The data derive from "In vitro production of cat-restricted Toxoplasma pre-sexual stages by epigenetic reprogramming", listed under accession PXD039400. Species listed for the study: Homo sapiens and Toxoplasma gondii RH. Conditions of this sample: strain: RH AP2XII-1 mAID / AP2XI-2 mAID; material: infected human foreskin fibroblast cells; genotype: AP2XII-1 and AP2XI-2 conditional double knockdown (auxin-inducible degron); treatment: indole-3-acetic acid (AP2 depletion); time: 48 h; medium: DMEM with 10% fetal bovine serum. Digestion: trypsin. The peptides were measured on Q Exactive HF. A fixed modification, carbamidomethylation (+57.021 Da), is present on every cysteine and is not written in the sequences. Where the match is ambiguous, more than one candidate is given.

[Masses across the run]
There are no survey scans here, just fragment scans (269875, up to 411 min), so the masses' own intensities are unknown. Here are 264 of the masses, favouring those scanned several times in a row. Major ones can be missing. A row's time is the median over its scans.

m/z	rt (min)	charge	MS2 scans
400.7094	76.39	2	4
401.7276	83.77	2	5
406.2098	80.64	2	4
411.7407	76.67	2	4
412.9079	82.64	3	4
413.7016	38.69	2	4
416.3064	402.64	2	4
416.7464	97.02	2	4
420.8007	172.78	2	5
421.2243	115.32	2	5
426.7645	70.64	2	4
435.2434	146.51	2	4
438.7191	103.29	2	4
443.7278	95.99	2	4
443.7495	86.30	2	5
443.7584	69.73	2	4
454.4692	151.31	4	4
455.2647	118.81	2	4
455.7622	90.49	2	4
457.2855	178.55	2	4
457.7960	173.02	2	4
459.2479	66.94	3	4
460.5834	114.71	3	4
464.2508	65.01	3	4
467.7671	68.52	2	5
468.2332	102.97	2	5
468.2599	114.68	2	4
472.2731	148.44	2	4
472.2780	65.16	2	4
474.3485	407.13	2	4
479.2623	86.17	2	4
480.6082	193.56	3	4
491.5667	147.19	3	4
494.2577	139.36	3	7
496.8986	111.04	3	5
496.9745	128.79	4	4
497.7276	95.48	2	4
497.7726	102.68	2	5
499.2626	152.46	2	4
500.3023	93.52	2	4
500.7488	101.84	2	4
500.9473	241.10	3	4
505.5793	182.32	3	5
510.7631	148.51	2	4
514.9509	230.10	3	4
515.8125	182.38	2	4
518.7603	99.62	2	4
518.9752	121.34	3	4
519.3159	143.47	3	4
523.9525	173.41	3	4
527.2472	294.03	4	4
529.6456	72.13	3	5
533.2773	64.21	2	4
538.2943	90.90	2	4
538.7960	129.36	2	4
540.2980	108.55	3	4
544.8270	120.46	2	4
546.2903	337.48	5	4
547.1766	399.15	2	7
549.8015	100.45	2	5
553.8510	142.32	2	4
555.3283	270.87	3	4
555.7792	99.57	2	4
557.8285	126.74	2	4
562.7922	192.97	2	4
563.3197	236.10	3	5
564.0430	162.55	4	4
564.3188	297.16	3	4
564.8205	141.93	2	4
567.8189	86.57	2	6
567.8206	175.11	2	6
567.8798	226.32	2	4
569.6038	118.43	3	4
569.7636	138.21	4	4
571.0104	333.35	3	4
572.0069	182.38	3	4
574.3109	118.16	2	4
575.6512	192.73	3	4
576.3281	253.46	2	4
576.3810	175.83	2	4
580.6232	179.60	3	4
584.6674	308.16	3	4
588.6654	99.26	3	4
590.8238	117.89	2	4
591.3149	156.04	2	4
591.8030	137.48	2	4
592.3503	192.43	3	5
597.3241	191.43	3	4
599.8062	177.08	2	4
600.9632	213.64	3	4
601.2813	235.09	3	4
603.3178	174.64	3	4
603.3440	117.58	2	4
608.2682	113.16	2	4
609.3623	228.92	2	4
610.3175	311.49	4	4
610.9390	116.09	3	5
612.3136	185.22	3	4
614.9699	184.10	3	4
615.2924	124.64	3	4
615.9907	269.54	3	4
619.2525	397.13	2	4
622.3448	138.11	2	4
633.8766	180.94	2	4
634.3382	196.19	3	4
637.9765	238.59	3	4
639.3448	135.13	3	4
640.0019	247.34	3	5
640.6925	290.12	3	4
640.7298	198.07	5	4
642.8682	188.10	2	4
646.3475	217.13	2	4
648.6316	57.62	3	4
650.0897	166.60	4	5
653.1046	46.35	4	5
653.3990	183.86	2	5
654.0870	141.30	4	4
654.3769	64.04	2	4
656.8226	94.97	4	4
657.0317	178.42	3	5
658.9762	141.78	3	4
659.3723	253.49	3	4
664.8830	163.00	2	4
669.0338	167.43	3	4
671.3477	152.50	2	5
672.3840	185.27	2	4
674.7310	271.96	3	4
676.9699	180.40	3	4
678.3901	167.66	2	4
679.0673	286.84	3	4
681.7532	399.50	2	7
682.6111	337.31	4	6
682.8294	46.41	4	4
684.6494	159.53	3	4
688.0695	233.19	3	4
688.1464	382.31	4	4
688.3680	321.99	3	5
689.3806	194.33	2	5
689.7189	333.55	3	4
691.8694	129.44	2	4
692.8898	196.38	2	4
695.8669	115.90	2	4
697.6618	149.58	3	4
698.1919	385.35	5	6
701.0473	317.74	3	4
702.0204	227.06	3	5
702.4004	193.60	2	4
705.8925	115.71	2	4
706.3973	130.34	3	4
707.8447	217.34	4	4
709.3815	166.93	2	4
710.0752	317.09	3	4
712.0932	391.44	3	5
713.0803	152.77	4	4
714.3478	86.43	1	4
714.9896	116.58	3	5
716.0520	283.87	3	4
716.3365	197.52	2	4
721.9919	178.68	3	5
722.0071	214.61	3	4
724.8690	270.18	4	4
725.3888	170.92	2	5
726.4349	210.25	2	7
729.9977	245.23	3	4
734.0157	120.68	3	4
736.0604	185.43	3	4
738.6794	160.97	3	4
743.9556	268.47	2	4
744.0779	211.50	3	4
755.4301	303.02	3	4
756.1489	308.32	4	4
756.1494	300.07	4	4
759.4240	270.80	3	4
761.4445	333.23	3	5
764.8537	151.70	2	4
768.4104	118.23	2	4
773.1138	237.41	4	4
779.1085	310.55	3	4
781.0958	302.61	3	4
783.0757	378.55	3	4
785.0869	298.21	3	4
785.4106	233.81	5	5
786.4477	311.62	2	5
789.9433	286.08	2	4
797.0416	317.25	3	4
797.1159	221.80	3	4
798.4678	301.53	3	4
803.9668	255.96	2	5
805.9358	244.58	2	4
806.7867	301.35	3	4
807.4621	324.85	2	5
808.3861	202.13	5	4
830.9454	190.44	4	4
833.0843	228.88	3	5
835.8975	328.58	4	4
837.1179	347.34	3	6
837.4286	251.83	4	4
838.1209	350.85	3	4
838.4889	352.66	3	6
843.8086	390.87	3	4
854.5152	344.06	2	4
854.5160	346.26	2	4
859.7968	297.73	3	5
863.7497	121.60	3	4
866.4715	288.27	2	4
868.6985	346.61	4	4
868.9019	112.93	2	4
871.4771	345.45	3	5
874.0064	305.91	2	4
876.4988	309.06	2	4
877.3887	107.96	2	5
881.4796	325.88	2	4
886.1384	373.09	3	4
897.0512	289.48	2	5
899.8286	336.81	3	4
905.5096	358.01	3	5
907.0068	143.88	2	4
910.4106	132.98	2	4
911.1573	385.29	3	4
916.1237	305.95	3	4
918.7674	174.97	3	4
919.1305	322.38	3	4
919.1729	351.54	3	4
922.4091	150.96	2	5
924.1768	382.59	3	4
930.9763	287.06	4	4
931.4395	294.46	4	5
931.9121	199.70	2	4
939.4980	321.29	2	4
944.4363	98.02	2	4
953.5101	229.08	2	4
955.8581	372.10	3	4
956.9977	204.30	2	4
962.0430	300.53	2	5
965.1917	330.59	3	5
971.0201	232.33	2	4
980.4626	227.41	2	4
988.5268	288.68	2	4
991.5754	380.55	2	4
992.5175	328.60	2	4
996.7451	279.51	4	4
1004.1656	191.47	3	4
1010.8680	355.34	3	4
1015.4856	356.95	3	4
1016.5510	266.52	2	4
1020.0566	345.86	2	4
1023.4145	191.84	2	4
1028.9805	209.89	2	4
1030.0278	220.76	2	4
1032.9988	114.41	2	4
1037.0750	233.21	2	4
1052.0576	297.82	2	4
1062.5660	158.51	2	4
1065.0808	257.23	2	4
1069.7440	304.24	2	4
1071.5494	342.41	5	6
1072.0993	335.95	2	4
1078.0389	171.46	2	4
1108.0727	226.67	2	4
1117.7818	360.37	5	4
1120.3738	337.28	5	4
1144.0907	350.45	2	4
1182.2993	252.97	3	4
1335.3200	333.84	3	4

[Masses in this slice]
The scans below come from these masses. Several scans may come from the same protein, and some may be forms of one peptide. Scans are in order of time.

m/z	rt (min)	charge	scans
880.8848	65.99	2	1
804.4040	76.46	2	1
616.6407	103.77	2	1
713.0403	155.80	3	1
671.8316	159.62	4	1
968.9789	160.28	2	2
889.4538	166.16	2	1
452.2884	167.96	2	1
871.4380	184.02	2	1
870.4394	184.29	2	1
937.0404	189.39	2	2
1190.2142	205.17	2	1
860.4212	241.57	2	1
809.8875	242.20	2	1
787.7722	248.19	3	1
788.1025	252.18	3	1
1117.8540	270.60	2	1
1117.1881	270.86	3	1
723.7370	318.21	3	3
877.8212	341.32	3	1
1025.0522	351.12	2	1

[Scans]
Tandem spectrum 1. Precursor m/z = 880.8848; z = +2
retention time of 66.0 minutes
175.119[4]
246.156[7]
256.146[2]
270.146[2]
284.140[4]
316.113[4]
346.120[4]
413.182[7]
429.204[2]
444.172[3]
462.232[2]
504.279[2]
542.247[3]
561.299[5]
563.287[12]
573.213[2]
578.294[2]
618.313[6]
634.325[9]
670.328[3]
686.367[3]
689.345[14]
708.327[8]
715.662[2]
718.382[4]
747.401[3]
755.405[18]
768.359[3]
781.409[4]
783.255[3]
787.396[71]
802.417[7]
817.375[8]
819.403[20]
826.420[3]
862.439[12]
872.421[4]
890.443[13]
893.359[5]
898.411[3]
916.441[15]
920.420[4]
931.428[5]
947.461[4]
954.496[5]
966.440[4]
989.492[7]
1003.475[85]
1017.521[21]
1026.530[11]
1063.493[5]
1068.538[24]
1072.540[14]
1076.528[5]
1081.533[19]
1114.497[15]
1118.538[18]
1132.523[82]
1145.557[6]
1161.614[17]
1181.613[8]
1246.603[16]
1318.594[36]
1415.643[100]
Assigned peaks:
175.119	y1
246.156	y2
256.146	internal PW-CO
284.140	internal PW
346.120	b3
413.182	internal PWE
444.172	internal CPW
462.232	y4
542.247	internal PEVTD
561.299	y5
573.213	internal CPWE
708.327	y12++
787.396	y7
916.441	y8
1003.475	y9
1114.497	y10-H2O
1132.523	y10
1318.594	y11
1415.643	y12
Rank 1: ANCPWESEPEVTDAR [99%]
Source protein: Uncharacterized protein (TGRH88_046240, A0A7J6K0I7, Toxoplasma gondii)

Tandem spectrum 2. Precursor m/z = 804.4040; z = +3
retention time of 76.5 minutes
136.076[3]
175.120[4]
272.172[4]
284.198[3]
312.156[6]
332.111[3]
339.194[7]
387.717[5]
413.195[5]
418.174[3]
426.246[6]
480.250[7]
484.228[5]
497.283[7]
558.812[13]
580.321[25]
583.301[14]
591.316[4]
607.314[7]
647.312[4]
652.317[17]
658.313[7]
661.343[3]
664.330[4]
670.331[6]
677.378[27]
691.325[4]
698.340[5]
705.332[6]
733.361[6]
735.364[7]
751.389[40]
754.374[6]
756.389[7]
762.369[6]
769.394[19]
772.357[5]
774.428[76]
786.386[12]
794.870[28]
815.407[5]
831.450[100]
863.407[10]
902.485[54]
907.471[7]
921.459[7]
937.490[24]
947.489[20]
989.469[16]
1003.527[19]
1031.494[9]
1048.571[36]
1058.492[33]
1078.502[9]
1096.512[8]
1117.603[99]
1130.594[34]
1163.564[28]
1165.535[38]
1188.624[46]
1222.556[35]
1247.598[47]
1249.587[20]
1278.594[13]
Assigned peaks:
175.120	y1
312.156	internal PVD
339.194	y7++
387.717	y8++
413.195	b3
426.246	y4
484.228	b4
580.321	y6
583.301	b5
652.317	b6-H2O
670.331	b6
677.378	y7
751.389	b7-H2O
769.394	b7
774.428	y8
831.450	y9
902.485	y10
937.490	b9
1003.527	y11
1163.564	y12
1278.594	y13
Rank 1: FHQAVSVPAPVDCTAGPPPGPPGR [99%]
Source protein: Uncharacterized protein (TGRH88_046240, A0A7J6K0I7, Toxoplasma gondii)

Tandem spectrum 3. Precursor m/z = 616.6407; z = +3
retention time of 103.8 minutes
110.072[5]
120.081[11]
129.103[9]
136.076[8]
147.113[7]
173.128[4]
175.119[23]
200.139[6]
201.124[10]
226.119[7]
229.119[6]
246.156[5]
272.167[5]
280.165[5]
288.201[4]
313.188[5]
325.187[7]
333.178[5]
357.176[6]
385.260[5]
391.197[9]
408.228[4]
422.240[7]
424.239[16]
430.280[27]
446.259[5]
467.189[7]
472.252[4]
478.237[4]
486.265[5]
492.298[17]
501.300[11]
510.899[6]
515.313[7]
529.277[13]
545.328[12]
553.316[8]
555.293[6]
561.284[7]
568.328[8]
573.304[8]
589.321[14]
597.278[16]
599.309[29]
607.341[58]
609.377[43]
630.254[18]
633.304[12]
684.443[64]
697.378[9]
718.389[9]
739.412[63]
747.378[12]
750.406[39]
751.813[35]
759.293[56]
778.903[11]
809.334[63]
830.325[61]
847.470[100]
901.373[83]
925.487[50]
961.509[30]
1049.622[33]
Assigned peaks:
110.072	Imm-H
120.081	Imm-F
129.103	y1-H2O
136.076	Imm-Y
147.113	y1
325.187	internal AVPG
422.240	y3
424.239	y8++
467.189	b4
573.304	internal PGGLTF
630.254	b5
759.293	b6
847.470	y8
901.373	b8
Rank 1: HVDDYEAAVPGGLTFQK selected as M+1 [99%]
Source protein: Uncharacterized protein (TGRH88_046240, A0A7J6K0I7, Toxoplasma gondii)

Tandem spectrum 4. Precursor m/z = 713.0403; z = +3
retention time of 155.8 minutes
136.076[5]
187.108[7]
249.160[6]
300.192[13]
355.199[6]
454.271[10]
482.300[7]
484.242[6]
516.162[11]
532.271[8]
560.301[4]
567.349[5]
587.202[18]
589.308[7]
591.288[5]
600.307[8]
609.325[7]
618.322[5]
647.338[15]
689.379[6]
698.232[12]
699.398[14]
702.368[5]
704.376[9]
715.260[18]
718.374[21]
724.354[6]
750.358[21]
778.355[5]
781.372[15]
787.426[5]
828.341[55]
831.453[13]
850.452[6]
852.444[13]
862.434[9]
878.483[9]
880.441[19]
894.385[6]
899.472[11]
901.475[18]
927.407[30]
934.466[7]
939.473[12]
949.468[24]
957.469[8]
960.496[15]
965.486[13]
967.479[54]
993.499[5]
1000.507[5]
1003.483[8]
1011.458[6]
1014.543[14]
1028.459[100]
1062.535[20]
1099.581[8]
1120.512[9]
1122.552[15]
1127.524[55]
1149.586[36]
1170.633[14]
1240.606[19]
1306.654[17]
Assigned peaks:
484.242	b10++
560.301	y6
589.308	b12++
647.338	y7
718.374	y8
724.354	b7
781.372	b8
831.453	y9
852.444	a9
862.434	b9-H2O
880.441	b9
949.468	b10-H2O
960.496	y10
967.479	b10
1170.633	y12
1306.654	b13
Rank 1: RPPVCGGGVSPLELASAAAEAK [90%]
Source protein: Uncharacterized protein (TGRH88_046240, A0A7J6K0I7, Toxoplasma gondii)

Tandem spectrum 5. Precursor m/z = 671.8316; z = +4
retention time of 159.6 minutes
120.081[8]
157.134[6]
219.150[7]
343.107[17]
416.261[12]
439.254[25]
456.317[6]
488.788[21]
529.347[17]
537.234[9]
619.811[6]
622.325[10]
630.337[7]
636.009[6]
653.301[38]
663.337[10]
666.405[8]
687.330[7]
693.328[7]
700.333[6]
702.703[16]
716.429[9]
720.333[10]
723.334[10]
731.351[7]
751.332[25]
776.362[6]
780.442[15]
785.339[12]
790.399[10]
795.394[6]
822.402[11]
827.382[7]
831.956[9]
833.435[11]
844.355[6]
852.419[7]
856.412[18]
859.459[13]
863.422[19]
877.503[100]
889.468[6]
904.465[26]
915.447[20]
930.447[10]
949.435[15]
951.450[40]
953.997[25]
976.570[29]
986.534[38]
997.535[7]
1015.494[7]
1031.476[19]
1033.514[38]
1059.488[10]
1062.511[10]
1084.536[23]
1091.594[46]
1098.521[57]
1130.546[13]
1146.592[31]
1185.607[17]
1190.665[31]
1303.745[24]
Assigned peaks:
120.081	Imm-F
343.107	b3-H2O
416.261	y4
439.254	y8++
488.788	y9++
529.347	y5
636.009	y17+++
666.405	y6
702.703	y19+++
716.429	y13++
780.442	y7
852.419	y23+++
877.503	y8
976.570	y9
1091.594	y10
1190.665	y11
1303.745	y12
Rank 1: EACAFAESEEEKLVDVPNHLAVAR [99%]
Source protein: Uncharacterized protein (TGRH88_046240, A0A7J6K0I7, Toxoplasma gondii)

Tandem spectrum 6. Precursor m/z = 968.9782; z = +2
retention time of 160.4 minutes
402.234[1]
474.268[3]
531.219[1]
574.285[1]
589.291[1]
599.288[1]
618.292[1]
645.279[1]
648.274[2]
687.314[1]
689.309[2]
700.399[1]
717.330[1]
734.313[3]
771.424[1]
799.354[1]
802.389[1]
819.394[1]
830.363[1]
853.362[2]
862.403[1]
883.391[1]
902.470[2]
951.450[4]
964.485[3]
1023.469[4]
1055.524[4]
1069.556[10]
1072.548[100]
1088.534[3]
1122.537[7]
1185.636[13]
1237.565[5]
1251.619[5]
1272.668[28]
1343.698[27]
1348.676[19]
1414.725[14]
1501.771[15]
Assigned peaks:
474.268	y4
589.291	y5
599.288	internal PLCLD
648.274	b7-NH3
734.313	b8-H2O
862.403	y7
1055.524	y9-NH3
1072.548	y9
1185.636	y10
1272.668	y11
1343.698	y12
1348.676	b13
1414.725	y13
1501.771	y14
Rank 1: YGNTSAASIPLCLDEAVR [99%]
Source protein: Beta-ketoacyl-acyl carrier protein synthase III (TGVEG_231890, A0A125YW70, Toxoplasma gondii)

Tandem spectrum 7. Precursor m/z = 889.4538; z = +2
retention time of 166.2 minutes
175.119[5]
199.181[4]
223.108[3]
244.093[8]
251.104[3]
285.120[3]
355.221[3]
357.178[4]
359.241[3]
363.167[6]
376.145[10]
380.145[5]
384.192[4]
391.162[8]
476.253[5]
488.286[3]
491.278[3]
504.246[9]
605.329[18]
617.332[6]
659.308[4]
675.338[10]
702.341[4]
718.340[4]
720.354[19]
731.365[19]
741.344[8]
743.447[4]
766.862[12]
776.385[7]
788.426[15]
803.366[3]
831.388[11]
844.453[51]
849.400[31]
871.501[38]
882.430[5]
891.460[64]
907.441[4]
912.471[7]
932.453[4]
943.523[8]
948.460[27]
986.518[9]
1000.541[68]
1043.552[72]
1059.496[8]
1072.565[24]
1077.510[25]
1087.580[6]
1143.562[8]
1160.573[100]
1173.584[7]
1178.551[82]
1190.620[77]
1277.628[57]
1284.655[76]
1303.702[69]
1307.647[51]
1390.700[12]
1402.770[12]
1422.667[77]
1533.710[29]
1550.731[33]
Assigned peaks:
175.119	y1
244.093	internal DGA
743.447	y7
871.501	y9
1043.552	y11
1173.584	y12-NH3
1190.620	y12
1303.702	y13
1402.770	y14
Rank 1: NTCVLFGDGAGAVVLER [95%]
Source protein: Beta-ketoacyl-acyl carrier protein synthase III (TGVEG_231890, A0A125YW70, Toxoplasma gondii)
Apparently also in the isolation window: IIQDFCGVLNEEAIR (2+, m/z 888.95): y3 359.241, y4 488.286, b5 617.332, y6 731.365, y7 844.453, y8 943.523, y9 1000.541, b10 1160.573, y11 1307.647, y12 1422.667, y13 1550.731

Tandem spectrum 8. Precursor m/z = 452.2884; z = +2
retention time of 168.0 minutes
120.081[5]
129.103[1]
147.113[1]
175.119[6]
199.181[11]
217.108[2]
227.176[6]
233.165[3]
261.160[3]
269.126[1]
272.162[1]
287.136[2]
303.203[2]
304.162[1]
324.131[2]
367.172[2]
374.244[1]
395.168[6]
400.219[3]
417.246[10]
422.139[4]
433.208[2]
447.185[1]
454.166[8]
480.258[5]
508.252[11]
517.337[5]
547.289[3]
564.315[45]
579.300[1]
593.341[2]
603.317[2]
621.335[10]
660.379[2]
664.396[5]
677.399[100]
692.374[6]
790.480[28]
Assigned peaks:
120.081	Imm-F
175.119	y1
199.181	a2
227.176	b2
233.165	internal LF-CO
261.160	internal LF
287.136	y2-NH3
304.162	y2
374.244	internal LLF
400.219	y3-NH3
417.246	y3
547.289	y4-NH3
564.315	y4
660.379	y5-NH3
677.399	y5
790.480	y6
Rank 1: LLLFIER [99%]
Source protein: Uncharacterized protein (TGRH88_046240, A0A7J6K0I7, Toxoplasma gondii)

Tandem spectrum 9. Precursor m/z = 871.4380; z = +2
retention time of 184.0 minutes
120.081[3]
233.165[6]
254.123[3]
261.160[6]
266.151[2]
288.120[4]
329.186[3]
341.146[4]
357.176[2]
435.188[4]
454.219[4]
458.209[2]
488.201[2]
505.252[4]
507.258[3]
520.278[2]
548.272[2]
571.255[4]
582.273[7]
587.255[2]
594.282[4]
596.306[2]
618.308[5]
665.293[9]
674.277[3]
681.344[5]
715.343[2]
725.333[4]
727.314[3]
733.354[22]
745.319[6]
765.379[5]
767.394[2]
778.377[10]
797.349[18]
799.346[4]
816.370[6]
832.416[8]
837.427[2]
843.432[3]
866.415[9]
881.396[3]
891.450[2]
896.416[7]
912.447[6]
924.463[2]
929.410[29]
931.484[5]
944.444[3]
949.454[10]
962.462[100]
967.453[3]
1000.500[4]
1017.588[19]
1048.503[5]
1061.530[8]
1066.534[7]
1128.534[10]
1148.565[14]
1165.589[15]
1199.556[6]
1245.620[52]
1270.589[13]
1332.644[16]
Assigned peaks:
120.081	Imm-F
233.165	a2
261.160	b2
288.120	internal SEA
458.209	internal PSLC
665.293	y6
778.377	y7
944.444	y9-H2O
962.462	y9
1061.530	y10
1148.565	y11
1245.620	y12
1332.644	y13
Rank 1: LFFSPSVPSLCSEAAK selected as M+2 [99%]
Source protein: Uncharacterized protein (TGRH88_046240, A0A7J6K0I7, Toxoplasma gondii)

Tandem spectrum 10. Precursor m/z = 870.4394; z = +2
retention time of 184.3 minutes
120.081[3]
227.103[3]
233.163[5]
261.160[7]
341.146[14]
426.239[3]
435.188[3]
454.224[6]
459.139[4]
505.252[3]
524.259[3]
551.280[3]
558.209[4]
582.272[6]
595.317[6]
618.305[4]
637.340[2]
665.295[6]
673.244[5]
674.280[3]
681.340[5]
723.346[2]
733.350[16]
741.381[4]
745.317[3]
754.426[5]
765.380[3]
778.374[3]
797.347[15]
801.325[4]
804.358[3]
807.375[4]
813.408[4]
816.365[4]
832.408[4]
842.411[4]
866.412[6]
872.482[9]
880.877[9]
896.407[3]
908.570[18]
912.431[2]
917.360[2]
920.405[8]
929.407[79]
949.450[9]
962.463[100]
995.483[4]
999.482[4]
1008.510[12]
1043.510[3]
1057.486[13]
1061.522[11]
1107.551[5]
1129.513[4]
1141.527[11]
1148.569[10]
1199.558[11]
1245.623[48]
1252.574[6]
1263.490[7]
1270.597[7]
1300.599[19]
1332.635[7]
Assigned peaks:
120.081	Imm-F
233.163	a2
261.160	b2
505.252	y5
665.295	y6
674.280	internal PSLCSE
778.374	y7
962.463	y9
1043.510	y10-H2O
1061.522	y10
1148.569	y11
1245.623	y12
1332.635	y13
Rank 1: LFFSPSVPSLCSEAAK [99%]
Source protein: Uncharacterized protein (TGRH88_046240, A0A7J6K0I7, Toxoplasma gondii)

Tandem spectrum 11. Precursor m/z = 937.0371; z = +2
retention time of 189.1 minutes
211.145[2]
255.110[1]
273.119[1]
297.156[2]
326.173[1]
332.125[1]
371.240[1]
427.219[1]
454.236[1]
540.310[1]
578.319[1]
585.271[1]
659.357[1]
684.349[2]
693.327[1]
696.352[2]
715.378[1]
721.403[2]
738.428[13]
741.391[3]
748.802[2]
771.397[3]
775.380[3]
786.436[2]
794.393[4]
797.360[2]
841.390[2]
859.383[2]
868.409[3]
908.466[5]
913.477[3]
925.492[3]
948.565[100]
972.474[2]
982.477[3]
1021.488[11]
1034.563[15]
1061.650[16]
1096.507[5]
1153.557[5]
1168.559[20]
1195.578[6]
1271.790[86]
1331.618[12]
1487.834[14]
Assigned peaks:
211.145	internal PL
255.110	b3-H2O
273.119	b3
297.156	internal AQP
326.173	internal DPL
371.240	y3
427.219	internal LTDP
721.403	y7-NH3
738.428	y7
908.466	b9-NH3
925.492	b9
948.565	y9
1061.650	y10
1271.790	y12
Rank 1: ANSLTDPLLPIPAAQPVR [90%]
Source protein: Uncharacterized protein (TGRH88_046240, A0A7J6K0I7, Toxoplasma gondii)

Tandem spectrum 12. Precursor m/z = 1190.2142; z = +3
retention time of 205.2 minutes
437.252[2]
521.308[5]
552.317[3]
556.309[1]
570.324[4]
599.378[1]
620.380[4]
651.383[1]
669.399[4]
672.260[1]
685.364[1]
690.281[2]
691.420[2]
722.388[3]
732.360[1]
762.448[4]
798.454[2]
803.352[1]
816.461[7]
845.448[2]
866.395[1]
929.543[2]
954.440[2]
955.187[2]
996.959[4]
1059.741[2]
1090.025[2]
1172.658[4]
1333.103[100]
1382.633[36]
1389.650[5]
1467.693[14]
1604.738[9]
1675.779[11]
Assigned peaks:
437.252	y3
672.260	b7-H2O
690.281	b7
722.388	y6
803.352	b8
996.959	y17++
1090.025	y19++
1333.103	y23++
1382.633	y24++
1467.693	y26++
Rank 1: LSMGDEGIVPMEESVSAVRPEEEEEDVADVYR selected as M+2 [90%]
Source protein: Uncharacterized protein (TGRH88_046240, A0A7J6K0I7, Toxoplasma gondii)

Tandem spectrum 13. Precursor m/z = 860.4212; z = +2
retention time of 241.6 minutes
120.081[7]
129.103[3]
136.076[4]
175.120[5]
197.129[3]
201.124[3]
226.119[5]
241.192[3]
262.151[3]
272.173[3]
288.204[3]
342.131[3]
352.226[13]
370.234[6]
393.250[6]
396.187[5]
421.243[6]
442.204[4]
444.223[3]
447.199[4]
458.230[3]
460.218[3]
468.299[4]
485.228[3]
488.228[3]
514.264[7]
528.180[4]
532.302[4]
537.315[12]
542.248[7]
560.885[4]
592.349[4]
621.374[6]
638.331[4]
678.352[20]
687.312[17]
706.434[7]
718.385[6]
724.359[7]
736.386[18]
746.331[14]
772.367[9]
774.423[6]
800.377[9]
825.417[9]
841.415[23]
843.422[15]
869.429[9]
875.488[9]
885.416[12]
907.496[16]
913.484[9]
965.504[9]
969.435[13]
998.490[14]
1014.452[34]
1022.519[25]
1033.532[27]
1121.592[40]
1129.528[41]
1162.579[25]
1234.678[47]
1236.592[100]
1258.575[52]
Assigned peaks: none made
Rank 1: no peptide assigned

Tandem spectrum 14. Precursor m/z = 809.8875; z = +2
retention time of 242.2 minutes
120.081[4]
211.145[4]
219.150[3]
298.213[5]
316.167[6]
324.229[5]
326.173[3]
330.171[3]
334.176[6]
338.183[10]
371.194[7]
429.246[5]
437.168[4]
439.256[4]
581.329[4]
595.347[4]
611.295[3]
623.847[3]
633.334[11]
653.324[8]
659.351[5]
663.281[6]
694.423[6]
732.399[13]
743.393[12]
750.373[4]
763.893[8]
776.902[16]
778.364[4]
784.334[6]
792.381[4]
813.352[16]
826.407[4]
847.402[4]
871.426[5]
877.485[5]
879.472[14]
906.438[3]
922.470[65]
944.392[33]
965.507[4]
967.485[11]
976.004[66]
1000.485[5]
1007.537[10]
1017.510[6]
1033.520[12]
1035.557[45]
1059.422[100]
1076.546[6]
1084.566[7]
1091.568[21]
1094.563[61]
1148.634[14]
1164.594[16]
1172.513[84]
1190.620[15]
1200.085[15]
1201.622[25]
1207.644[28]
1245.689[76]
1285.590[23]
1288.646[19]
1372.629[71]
Assigned peaks:
120.081	Imm-F
219.150	a2
316.167	b3-H2O
334.176	b3
338.183	y2
429.246	b4-H2O
653.324	y5
813.352	y6
944.392	y7
1059.422	y8
1172.513	y9
1285.590	y10
1372.629	y11
Rank 1: VFSLLDMCSLDYR [99%]
Source protein: Uncharacterized protein (TGRH88_046240, A0A7J6K0I7, Toxoplasma gondii)
Apparently also in the isolation window: LALLLSQFVGSQSVR (2+, m/z 809.47): b3 298.213, y6 633.334, y7 732.399, y8 879.472, y10 1094.563, y11 1207.644

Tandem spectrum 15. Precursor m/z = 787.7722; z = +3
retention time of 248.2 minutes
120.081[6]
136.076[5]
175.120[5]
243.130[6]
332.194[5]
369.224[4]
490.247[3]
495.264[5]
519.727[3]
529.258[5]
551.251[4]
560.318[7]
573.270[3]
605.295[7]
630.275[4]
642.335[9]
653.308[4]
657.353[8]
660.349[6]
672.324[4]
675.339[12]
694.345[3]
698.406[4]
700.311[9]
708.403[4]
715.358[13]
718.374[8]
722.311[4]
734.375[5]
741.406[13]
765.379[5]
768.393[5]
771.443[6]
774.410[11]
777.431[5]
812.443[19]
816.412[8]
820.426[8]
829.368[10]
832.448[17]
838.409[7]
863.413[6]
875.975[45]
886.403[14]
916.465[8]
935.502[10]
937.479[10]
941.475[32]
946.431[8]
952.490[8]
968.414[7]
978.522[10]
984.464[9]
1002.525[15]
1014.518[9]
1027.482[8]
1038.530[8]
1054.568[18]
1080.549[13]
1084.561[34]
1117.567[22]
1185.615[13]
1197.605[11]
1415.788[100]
Assigned peaks:
120.081	Imm-F
332.194	y3
495.264	b6-NH3
605.295	y6
708.403	b8
718.374	y7
875.975	y17++
978.522	y9
1002.525	y20-NH3++
1415.788	y14
Rank 1: VGLANGVPTHPGLGLFLLSADGQK [90%]
Source protein: Uncharacterized protein (TGRH88_046240, A0A7J6K0I7, Toxoplasma gondii)
Apparently also in the isolation window: YDGNHIPGSPLQFYVDAINSR (3+, m/z 788.39): y1 175.120, y5 560.318, y6 675.339, y7 774.410, y8 937.479

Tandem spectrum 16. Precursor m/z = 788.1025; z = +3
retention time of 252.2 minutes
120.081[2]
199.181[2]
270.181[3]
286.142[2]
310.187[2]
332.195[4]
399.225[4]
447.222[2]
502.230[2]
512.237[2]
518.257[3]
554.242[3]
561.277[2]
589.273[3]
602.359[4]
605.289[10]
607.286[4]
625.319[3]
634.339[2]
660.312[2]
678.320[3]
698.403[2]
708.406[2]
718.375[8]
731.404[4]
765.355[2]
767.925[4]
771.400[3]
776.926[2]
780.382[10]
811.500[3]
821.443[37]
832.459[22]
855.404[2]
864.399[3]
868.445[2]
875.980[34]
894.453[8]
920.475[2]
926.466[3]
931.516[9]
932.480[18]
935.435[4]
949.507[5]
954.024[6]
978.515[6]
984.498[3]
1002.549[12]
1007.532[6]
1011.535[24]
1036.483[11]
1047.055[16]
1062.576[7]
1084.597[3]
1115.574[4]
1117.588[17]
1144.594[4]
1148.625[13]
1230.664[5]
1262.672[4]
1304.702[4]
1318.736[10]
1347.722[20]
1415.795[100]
Against scan 15, the neutral mass is about 0.99 Da heavier. Recurring here: that scan's y3, y6, y7, y9, y14 and y17++.
Assigned peaks:
120.081	Imm-F
270.181	b3
332.195	y3
447.222	y4
518.257	y5
605.289	y6
708.406	y14++
718.375	y7
767.925	y15-H2O++
776.926	y15++
875.980	y17++
954.024	y19++
978.515	y9
1007.532	b21-NH3++
1011.535	y20++
1047.055	y21++
1148.625	y11
1318.736	y13
1415.795	y14
Rank 1: VGLAN[+0.9840]GVPTHPGLGLFLLSADGQK [90%]
Source protein: Uncharacterized protein (TGRH88_046240, A0A7J6K0I7, Toxoplasma gondii)

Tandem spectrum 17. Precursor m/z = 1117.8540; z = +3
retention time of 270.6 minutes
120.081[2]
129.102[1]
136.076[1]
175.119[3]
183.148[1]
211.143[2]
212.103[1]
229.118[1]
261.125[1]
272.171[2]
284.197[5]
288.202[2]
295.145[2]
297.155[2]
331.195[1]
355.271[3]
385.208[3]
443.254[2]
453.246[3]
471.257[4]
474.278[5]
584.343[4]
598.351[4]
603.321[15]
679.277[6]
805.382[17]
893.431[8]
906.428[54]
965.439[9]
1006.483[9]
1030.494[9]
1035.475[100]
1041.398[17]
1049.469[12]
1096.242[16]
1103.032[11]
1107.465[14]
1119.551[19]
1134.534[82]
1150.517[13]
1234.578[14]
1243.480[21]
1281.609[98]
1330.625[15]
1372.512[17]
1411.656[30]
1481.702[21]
Assigned peaks:
120.081	Imm-F
175.119	y1
229.118	internal VE
284.197	b3
288.202	y2
474.278	y3
598.351	b7
603.321	y4
805.382	y6
906.428	y7
1035.475	y8
1134.534	y9
1281.609	y10
1481.702	y12
Rank 1: IIGVGSAVPTHEMTNDDMAEFVETSDEWIR selected as M+2 [80%] or IIGVGSAVPTHEMTN[+0.9840]DDMAEFVETSDEWIR selected as M+1 [5%]
A deamidated peptide is hard to tell from a heavier isotope of the unmodified one.
Source protein: Beta-ketoacyl-acyl carrier protein synthase III (TGVEG_231890, A0A125YW70, Toxoplasma gondii)

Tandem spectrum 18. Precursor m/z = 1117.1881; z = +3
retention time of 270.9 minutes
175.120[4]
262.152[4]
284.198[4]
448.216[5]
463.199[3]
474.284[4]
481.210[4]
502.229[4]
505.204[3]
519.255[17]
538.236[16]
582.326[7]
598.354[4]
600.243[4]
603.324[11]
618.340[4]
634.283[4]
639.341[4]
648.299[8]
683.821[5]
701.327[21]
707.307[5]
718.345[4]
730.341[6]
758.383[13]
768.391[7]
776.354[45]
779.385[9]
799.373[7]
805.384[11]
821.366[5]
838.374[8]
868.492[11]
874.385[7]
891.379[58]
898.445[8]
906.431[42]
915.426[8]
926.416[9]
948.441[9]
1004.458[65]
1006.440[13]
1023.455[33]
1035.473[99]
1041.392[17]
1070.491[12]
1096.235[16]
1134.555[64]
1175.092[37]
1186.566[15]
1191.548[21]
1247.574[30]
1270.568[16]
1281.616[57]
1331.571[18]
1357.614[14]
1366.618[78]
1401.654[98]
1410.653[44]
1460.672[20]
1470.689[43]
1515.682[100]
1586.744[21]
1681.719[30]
Assigned peaks:
175.120	y1
284.198	b3
474.284	y3
598.354	b7
603.324	y4
701.327	y5-NH3
718.345	y5
805.384	y6
906.431	y7
926.416	b18-NH3++
1035.473	y8
1134.555	y9
1281.616	y10
1410.653	y11
Rank 1: IIGVGSAVPTHEMTNDDMAEFVETSDEWIR [90%]
Source protein: Beta-ketoacyl-acyl carrier protein synthase III (TGVEG_231890, A0A125YW70, Toxoplasma gondii)

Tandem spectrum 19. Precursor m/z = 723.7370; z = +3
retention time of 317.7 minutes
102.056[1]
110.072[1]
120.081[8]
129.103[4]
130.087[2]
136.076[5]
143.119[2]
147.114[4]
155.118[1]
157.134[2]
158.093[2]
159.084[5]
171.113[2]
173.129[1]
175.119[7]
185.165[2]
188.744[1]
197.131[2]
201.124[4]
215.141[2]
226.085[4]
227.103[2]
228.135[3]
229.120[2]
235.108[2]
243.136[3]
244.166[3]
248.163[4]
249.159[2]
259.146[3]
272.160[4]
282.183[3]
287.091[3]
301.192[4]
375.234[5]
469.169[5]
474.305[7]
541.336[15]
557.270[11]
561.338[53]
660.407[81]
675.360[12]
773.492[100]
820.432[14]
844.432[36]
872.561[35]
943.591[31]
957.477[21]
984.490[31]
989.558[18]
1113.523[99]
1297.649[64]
Assigned peaks:
102.056	a1
143.119	internal AV-CO
158.093	y1-NH3
171.113	internal AV
173.129	internal VT-CO
175.119	y1
201.124	internal VT
215.141	internal EL-CO
226.085	b2-H2O
228.135	internal NI
229.120	internal VE
243.136	internal EL
375.234	y3
469.169	b4-H2O
474.305	y4
557.270	b9++
561.338	y5
660.407	y6
773.492	y7
872.561	y8
943.591	y9
984.490	b8
1113.523	b9
1297.649	b11
Rank 1: ENENIRVEELAVLVSVVTR [99%]
Source protein: Uncharacterized protein (TGRH88_046240, A0A7J6K0I7, Toxoplasma gondii)

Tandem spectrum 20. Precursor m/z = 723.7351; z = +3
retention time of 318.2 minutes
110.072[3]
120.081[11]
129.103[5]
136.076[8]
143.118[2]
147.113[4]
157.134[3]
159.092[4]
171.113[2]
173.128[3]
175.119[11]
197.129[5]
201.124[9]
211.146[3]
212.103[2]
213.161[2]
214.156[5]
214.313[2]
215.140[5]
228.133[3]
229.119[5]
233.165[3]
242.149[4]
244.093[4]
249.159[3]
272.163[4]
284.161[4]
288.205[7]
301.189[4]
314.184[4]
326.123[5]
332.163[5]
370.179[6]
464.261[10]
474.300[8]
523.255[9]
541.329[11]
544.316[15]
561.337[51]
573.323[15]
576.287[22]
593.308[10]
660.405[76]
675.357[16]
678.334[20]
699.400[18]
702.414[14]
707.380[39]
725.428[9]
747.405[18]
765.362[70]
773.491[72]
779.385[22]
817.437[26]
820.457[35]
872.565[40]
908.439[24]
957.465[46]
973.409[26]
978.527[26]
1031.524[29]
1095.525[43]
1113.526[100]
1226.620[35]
Same precursor as scan 19. Recurring here: that scan's b9, y1, y4, y5, y6, y7 and y8.
Assigned peaks:
143.118	internal AV-CO
171.113	internal AV
173.128	internal VT-CO
175.119	y1
201.124	internal VT
213.161	internal VL
228.133	internal NI
229.119	internal VE
244.093	b2
474.300	y4
544.316	y5-NH3
561.337	y5
660.405	y6
773.491	y7
872.565	y8
1113.526	b9
Rank 1: ENENIRVEELAVLVSVVTR [99%]
Source protein: Uncharacterized protein (TGRH88_046240, A0A7J6K0I7, Toxoplasma gondii)

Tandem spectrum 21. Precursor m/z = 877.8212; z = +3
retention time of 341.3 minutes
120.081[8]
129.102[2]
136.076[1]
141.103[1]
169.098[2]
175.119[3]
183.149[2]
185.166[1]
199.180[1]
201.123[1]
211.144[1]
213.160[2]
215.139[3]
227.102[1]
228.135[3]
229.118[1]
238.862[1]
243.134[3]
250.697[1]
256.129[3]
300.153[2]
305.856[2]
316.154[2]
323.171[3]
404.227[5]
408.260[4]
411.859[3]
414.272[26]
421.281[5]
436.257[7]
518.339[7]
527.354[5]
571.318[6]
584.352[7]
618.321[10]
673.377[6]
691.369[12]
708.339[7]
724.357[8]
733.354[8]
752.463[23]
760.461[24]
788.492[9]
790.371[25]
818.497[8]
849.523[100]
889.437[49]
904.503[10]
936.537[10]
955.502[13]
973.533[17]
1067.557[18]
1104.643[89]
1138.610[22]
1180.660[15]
Assigned peaks:
120.081	Imm-F
129.102	y1-H2O
141.103	internal PA-CO
169.098	internal PA
183.149	internal PL-CO
211.144	internal PL
215.139	a2
227.102	internal EP
243.134	b2
256.129	internal PAS
300.153	internal LEG
323.171	internal PPQ
414.272	y4
421.281	internal PPLL
436.257	internal PPQI
527.354	y5
691.369	y13-NH3++
752.463	y7
760.461	b7
849.523	y8
936.537	y9
1104.643	y11
Rank 1: LEPPPLLLEGSSFFPASPPQIPGLK [90%]
Source protein: Uncharacterized protein (TGRH88_046240, A0A7J6K0I7, Toxoplasma gondii)

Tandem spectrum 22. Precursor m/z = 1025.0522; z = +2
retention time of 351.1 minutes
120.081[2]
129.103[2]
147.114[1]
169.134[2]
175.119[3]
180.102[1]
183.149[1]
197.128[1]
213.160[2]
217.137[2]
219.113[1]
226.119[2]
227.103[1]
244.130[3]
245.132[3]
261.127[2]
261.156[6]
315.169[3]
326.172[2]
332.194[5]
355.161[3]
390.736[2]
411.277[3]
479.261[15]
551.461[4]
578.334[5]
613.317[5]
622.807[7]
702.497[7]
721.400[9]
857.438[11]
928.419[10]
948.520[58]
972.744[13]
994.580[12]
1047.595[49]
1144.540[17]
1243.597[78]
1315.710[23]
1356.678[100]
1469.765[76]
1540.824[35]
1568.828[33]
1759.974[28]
Assigned peaks: none made
Rank 1: no confident match
Seems to contain ions of: MLAEDELRDAVLLVFANK (2+, m/z 1024.05): y1 147.114, b2 245.132, y2 261.156, y3 332.194, y4 479.261, y5 578.334, b11 1243.597, b12 1356.678, b13 1469.765, b14 1568.828

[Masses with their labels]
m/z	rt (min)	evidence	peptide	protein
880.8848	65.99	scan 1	ANCPWESEPEVTDAR	Uncharacterized protein (A0A7J6K0I7)
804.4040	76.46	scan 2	FHQAVSVPAPVDCTAGPPPGPPGR	Uncharacterized protein (A0A7J6K0I7)
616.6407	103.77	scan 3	HVDDYEAAVPGGLTFQK selected as M+1	Uncharacterized protein (A0A7J6K0I7)
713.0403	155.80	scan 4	RPPVCGGGVSPLELASAAAEAK	Uncharacterized protein (A0A7J6K0I7)
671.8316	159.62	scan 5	EACAFAESEEEKLVDVPNHLAVAR	Uncharacterized protein (A0A7J6K0I7)
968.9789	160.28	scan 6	YGNTSAASIPLCLDEAVR	Beta-ketoacyl-acyl carrier protein synthase III (A0A125YW70)
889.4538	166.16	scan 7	NTCVLFGDGAGAVVLER	Beta-ketoacyl-acyl carrier protein synthase III (A0A125YW70)
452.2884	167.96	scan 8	LLLFIER	Uncharacterized protein (A0A7J6K0I7)
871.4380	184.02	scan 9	LFFSPSVPSLCSEAAK selected as M+2	Uncharacterized protein (A0A7J6K0I7)
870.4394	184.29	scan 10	LFFSPSVPSLCSEAAK	Uncharacterized protein (A0A7J6K0I7)
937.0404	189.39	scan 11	ANSLTDPLLPIPAAQPVR	Uncharacterized protein (A0A7J6K0I7)
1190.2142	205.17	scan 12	LSMGDEGIVPMEESVSAVRPEEEEEDVADVYR selected as M+2	Uncharacterized protein (A0A7J6K0I7)
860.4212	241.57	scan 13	unknown	-
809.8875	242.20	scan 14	VFSLLDMCSLDYR	Uncharacterized protein (A0A7J6K0I7)
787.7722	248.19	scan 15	VGLANGVPTHPGLGLFLLSADGQK	Uncharacterized protein (A0A7J6K0I7)
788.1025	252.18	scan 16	VGLAN[+0.9840]GVPTHPGLGLFLLSADGQK	Uncharacterized protein (A0A7J6K0I7)
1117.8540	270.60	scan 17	IIGVGSAVPTHEMTNDDMAEFVETSDEWIR selected as M+2 (uncertain)	Beta-ketoacyl-acyl carrier protein synthase III (A0A125YW70)
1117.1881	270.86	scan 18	IIGVGSAVPTHEMTNDDMAEFVETSDEWIR	Beta-ketoacyl-acyl carrier protein synthase III (A0A125YW70)
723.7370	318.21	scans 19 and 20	ENENIRVEELAVLVSVVTR	Uncharacterized protein (A0A7J6K0I7)
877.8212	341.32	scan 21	LEPPPLLLEGSSFFPASPPQIPGLK	Uncharacterized protein (A0A7J6K0I7)
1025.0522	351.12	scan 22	unknown	-

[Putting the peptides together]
- Scans 1, 2, 3, 4, 5, 8, 9, 10, 11, 12, 14, 15, 16, 19, 20 and 21: 13 peptides of Uncharacterized protein (TGRH88_046240, A0A7J6K0I7, Toxoplasma gondii). These scans cover residues 2004-2027, 2191-2206, 2299-2320, 2358-2370, 2442-2473, 2509-2527, 2634-2640, 2758-2781, 2922-2936, 3071-3095, 3125-3142, 3242-3265 and 3325-3341 of its 3700 residues.
- Scans 6, 7, 17 and 18: 3 peptides of Beta-ketoacyl-acyl carrier protein synthase III (TGVEG_231890, A0A125YW70, Toxoplasma gondii). These scans cover residues 287-316, 450-466 and 600-617 of its 646 residues.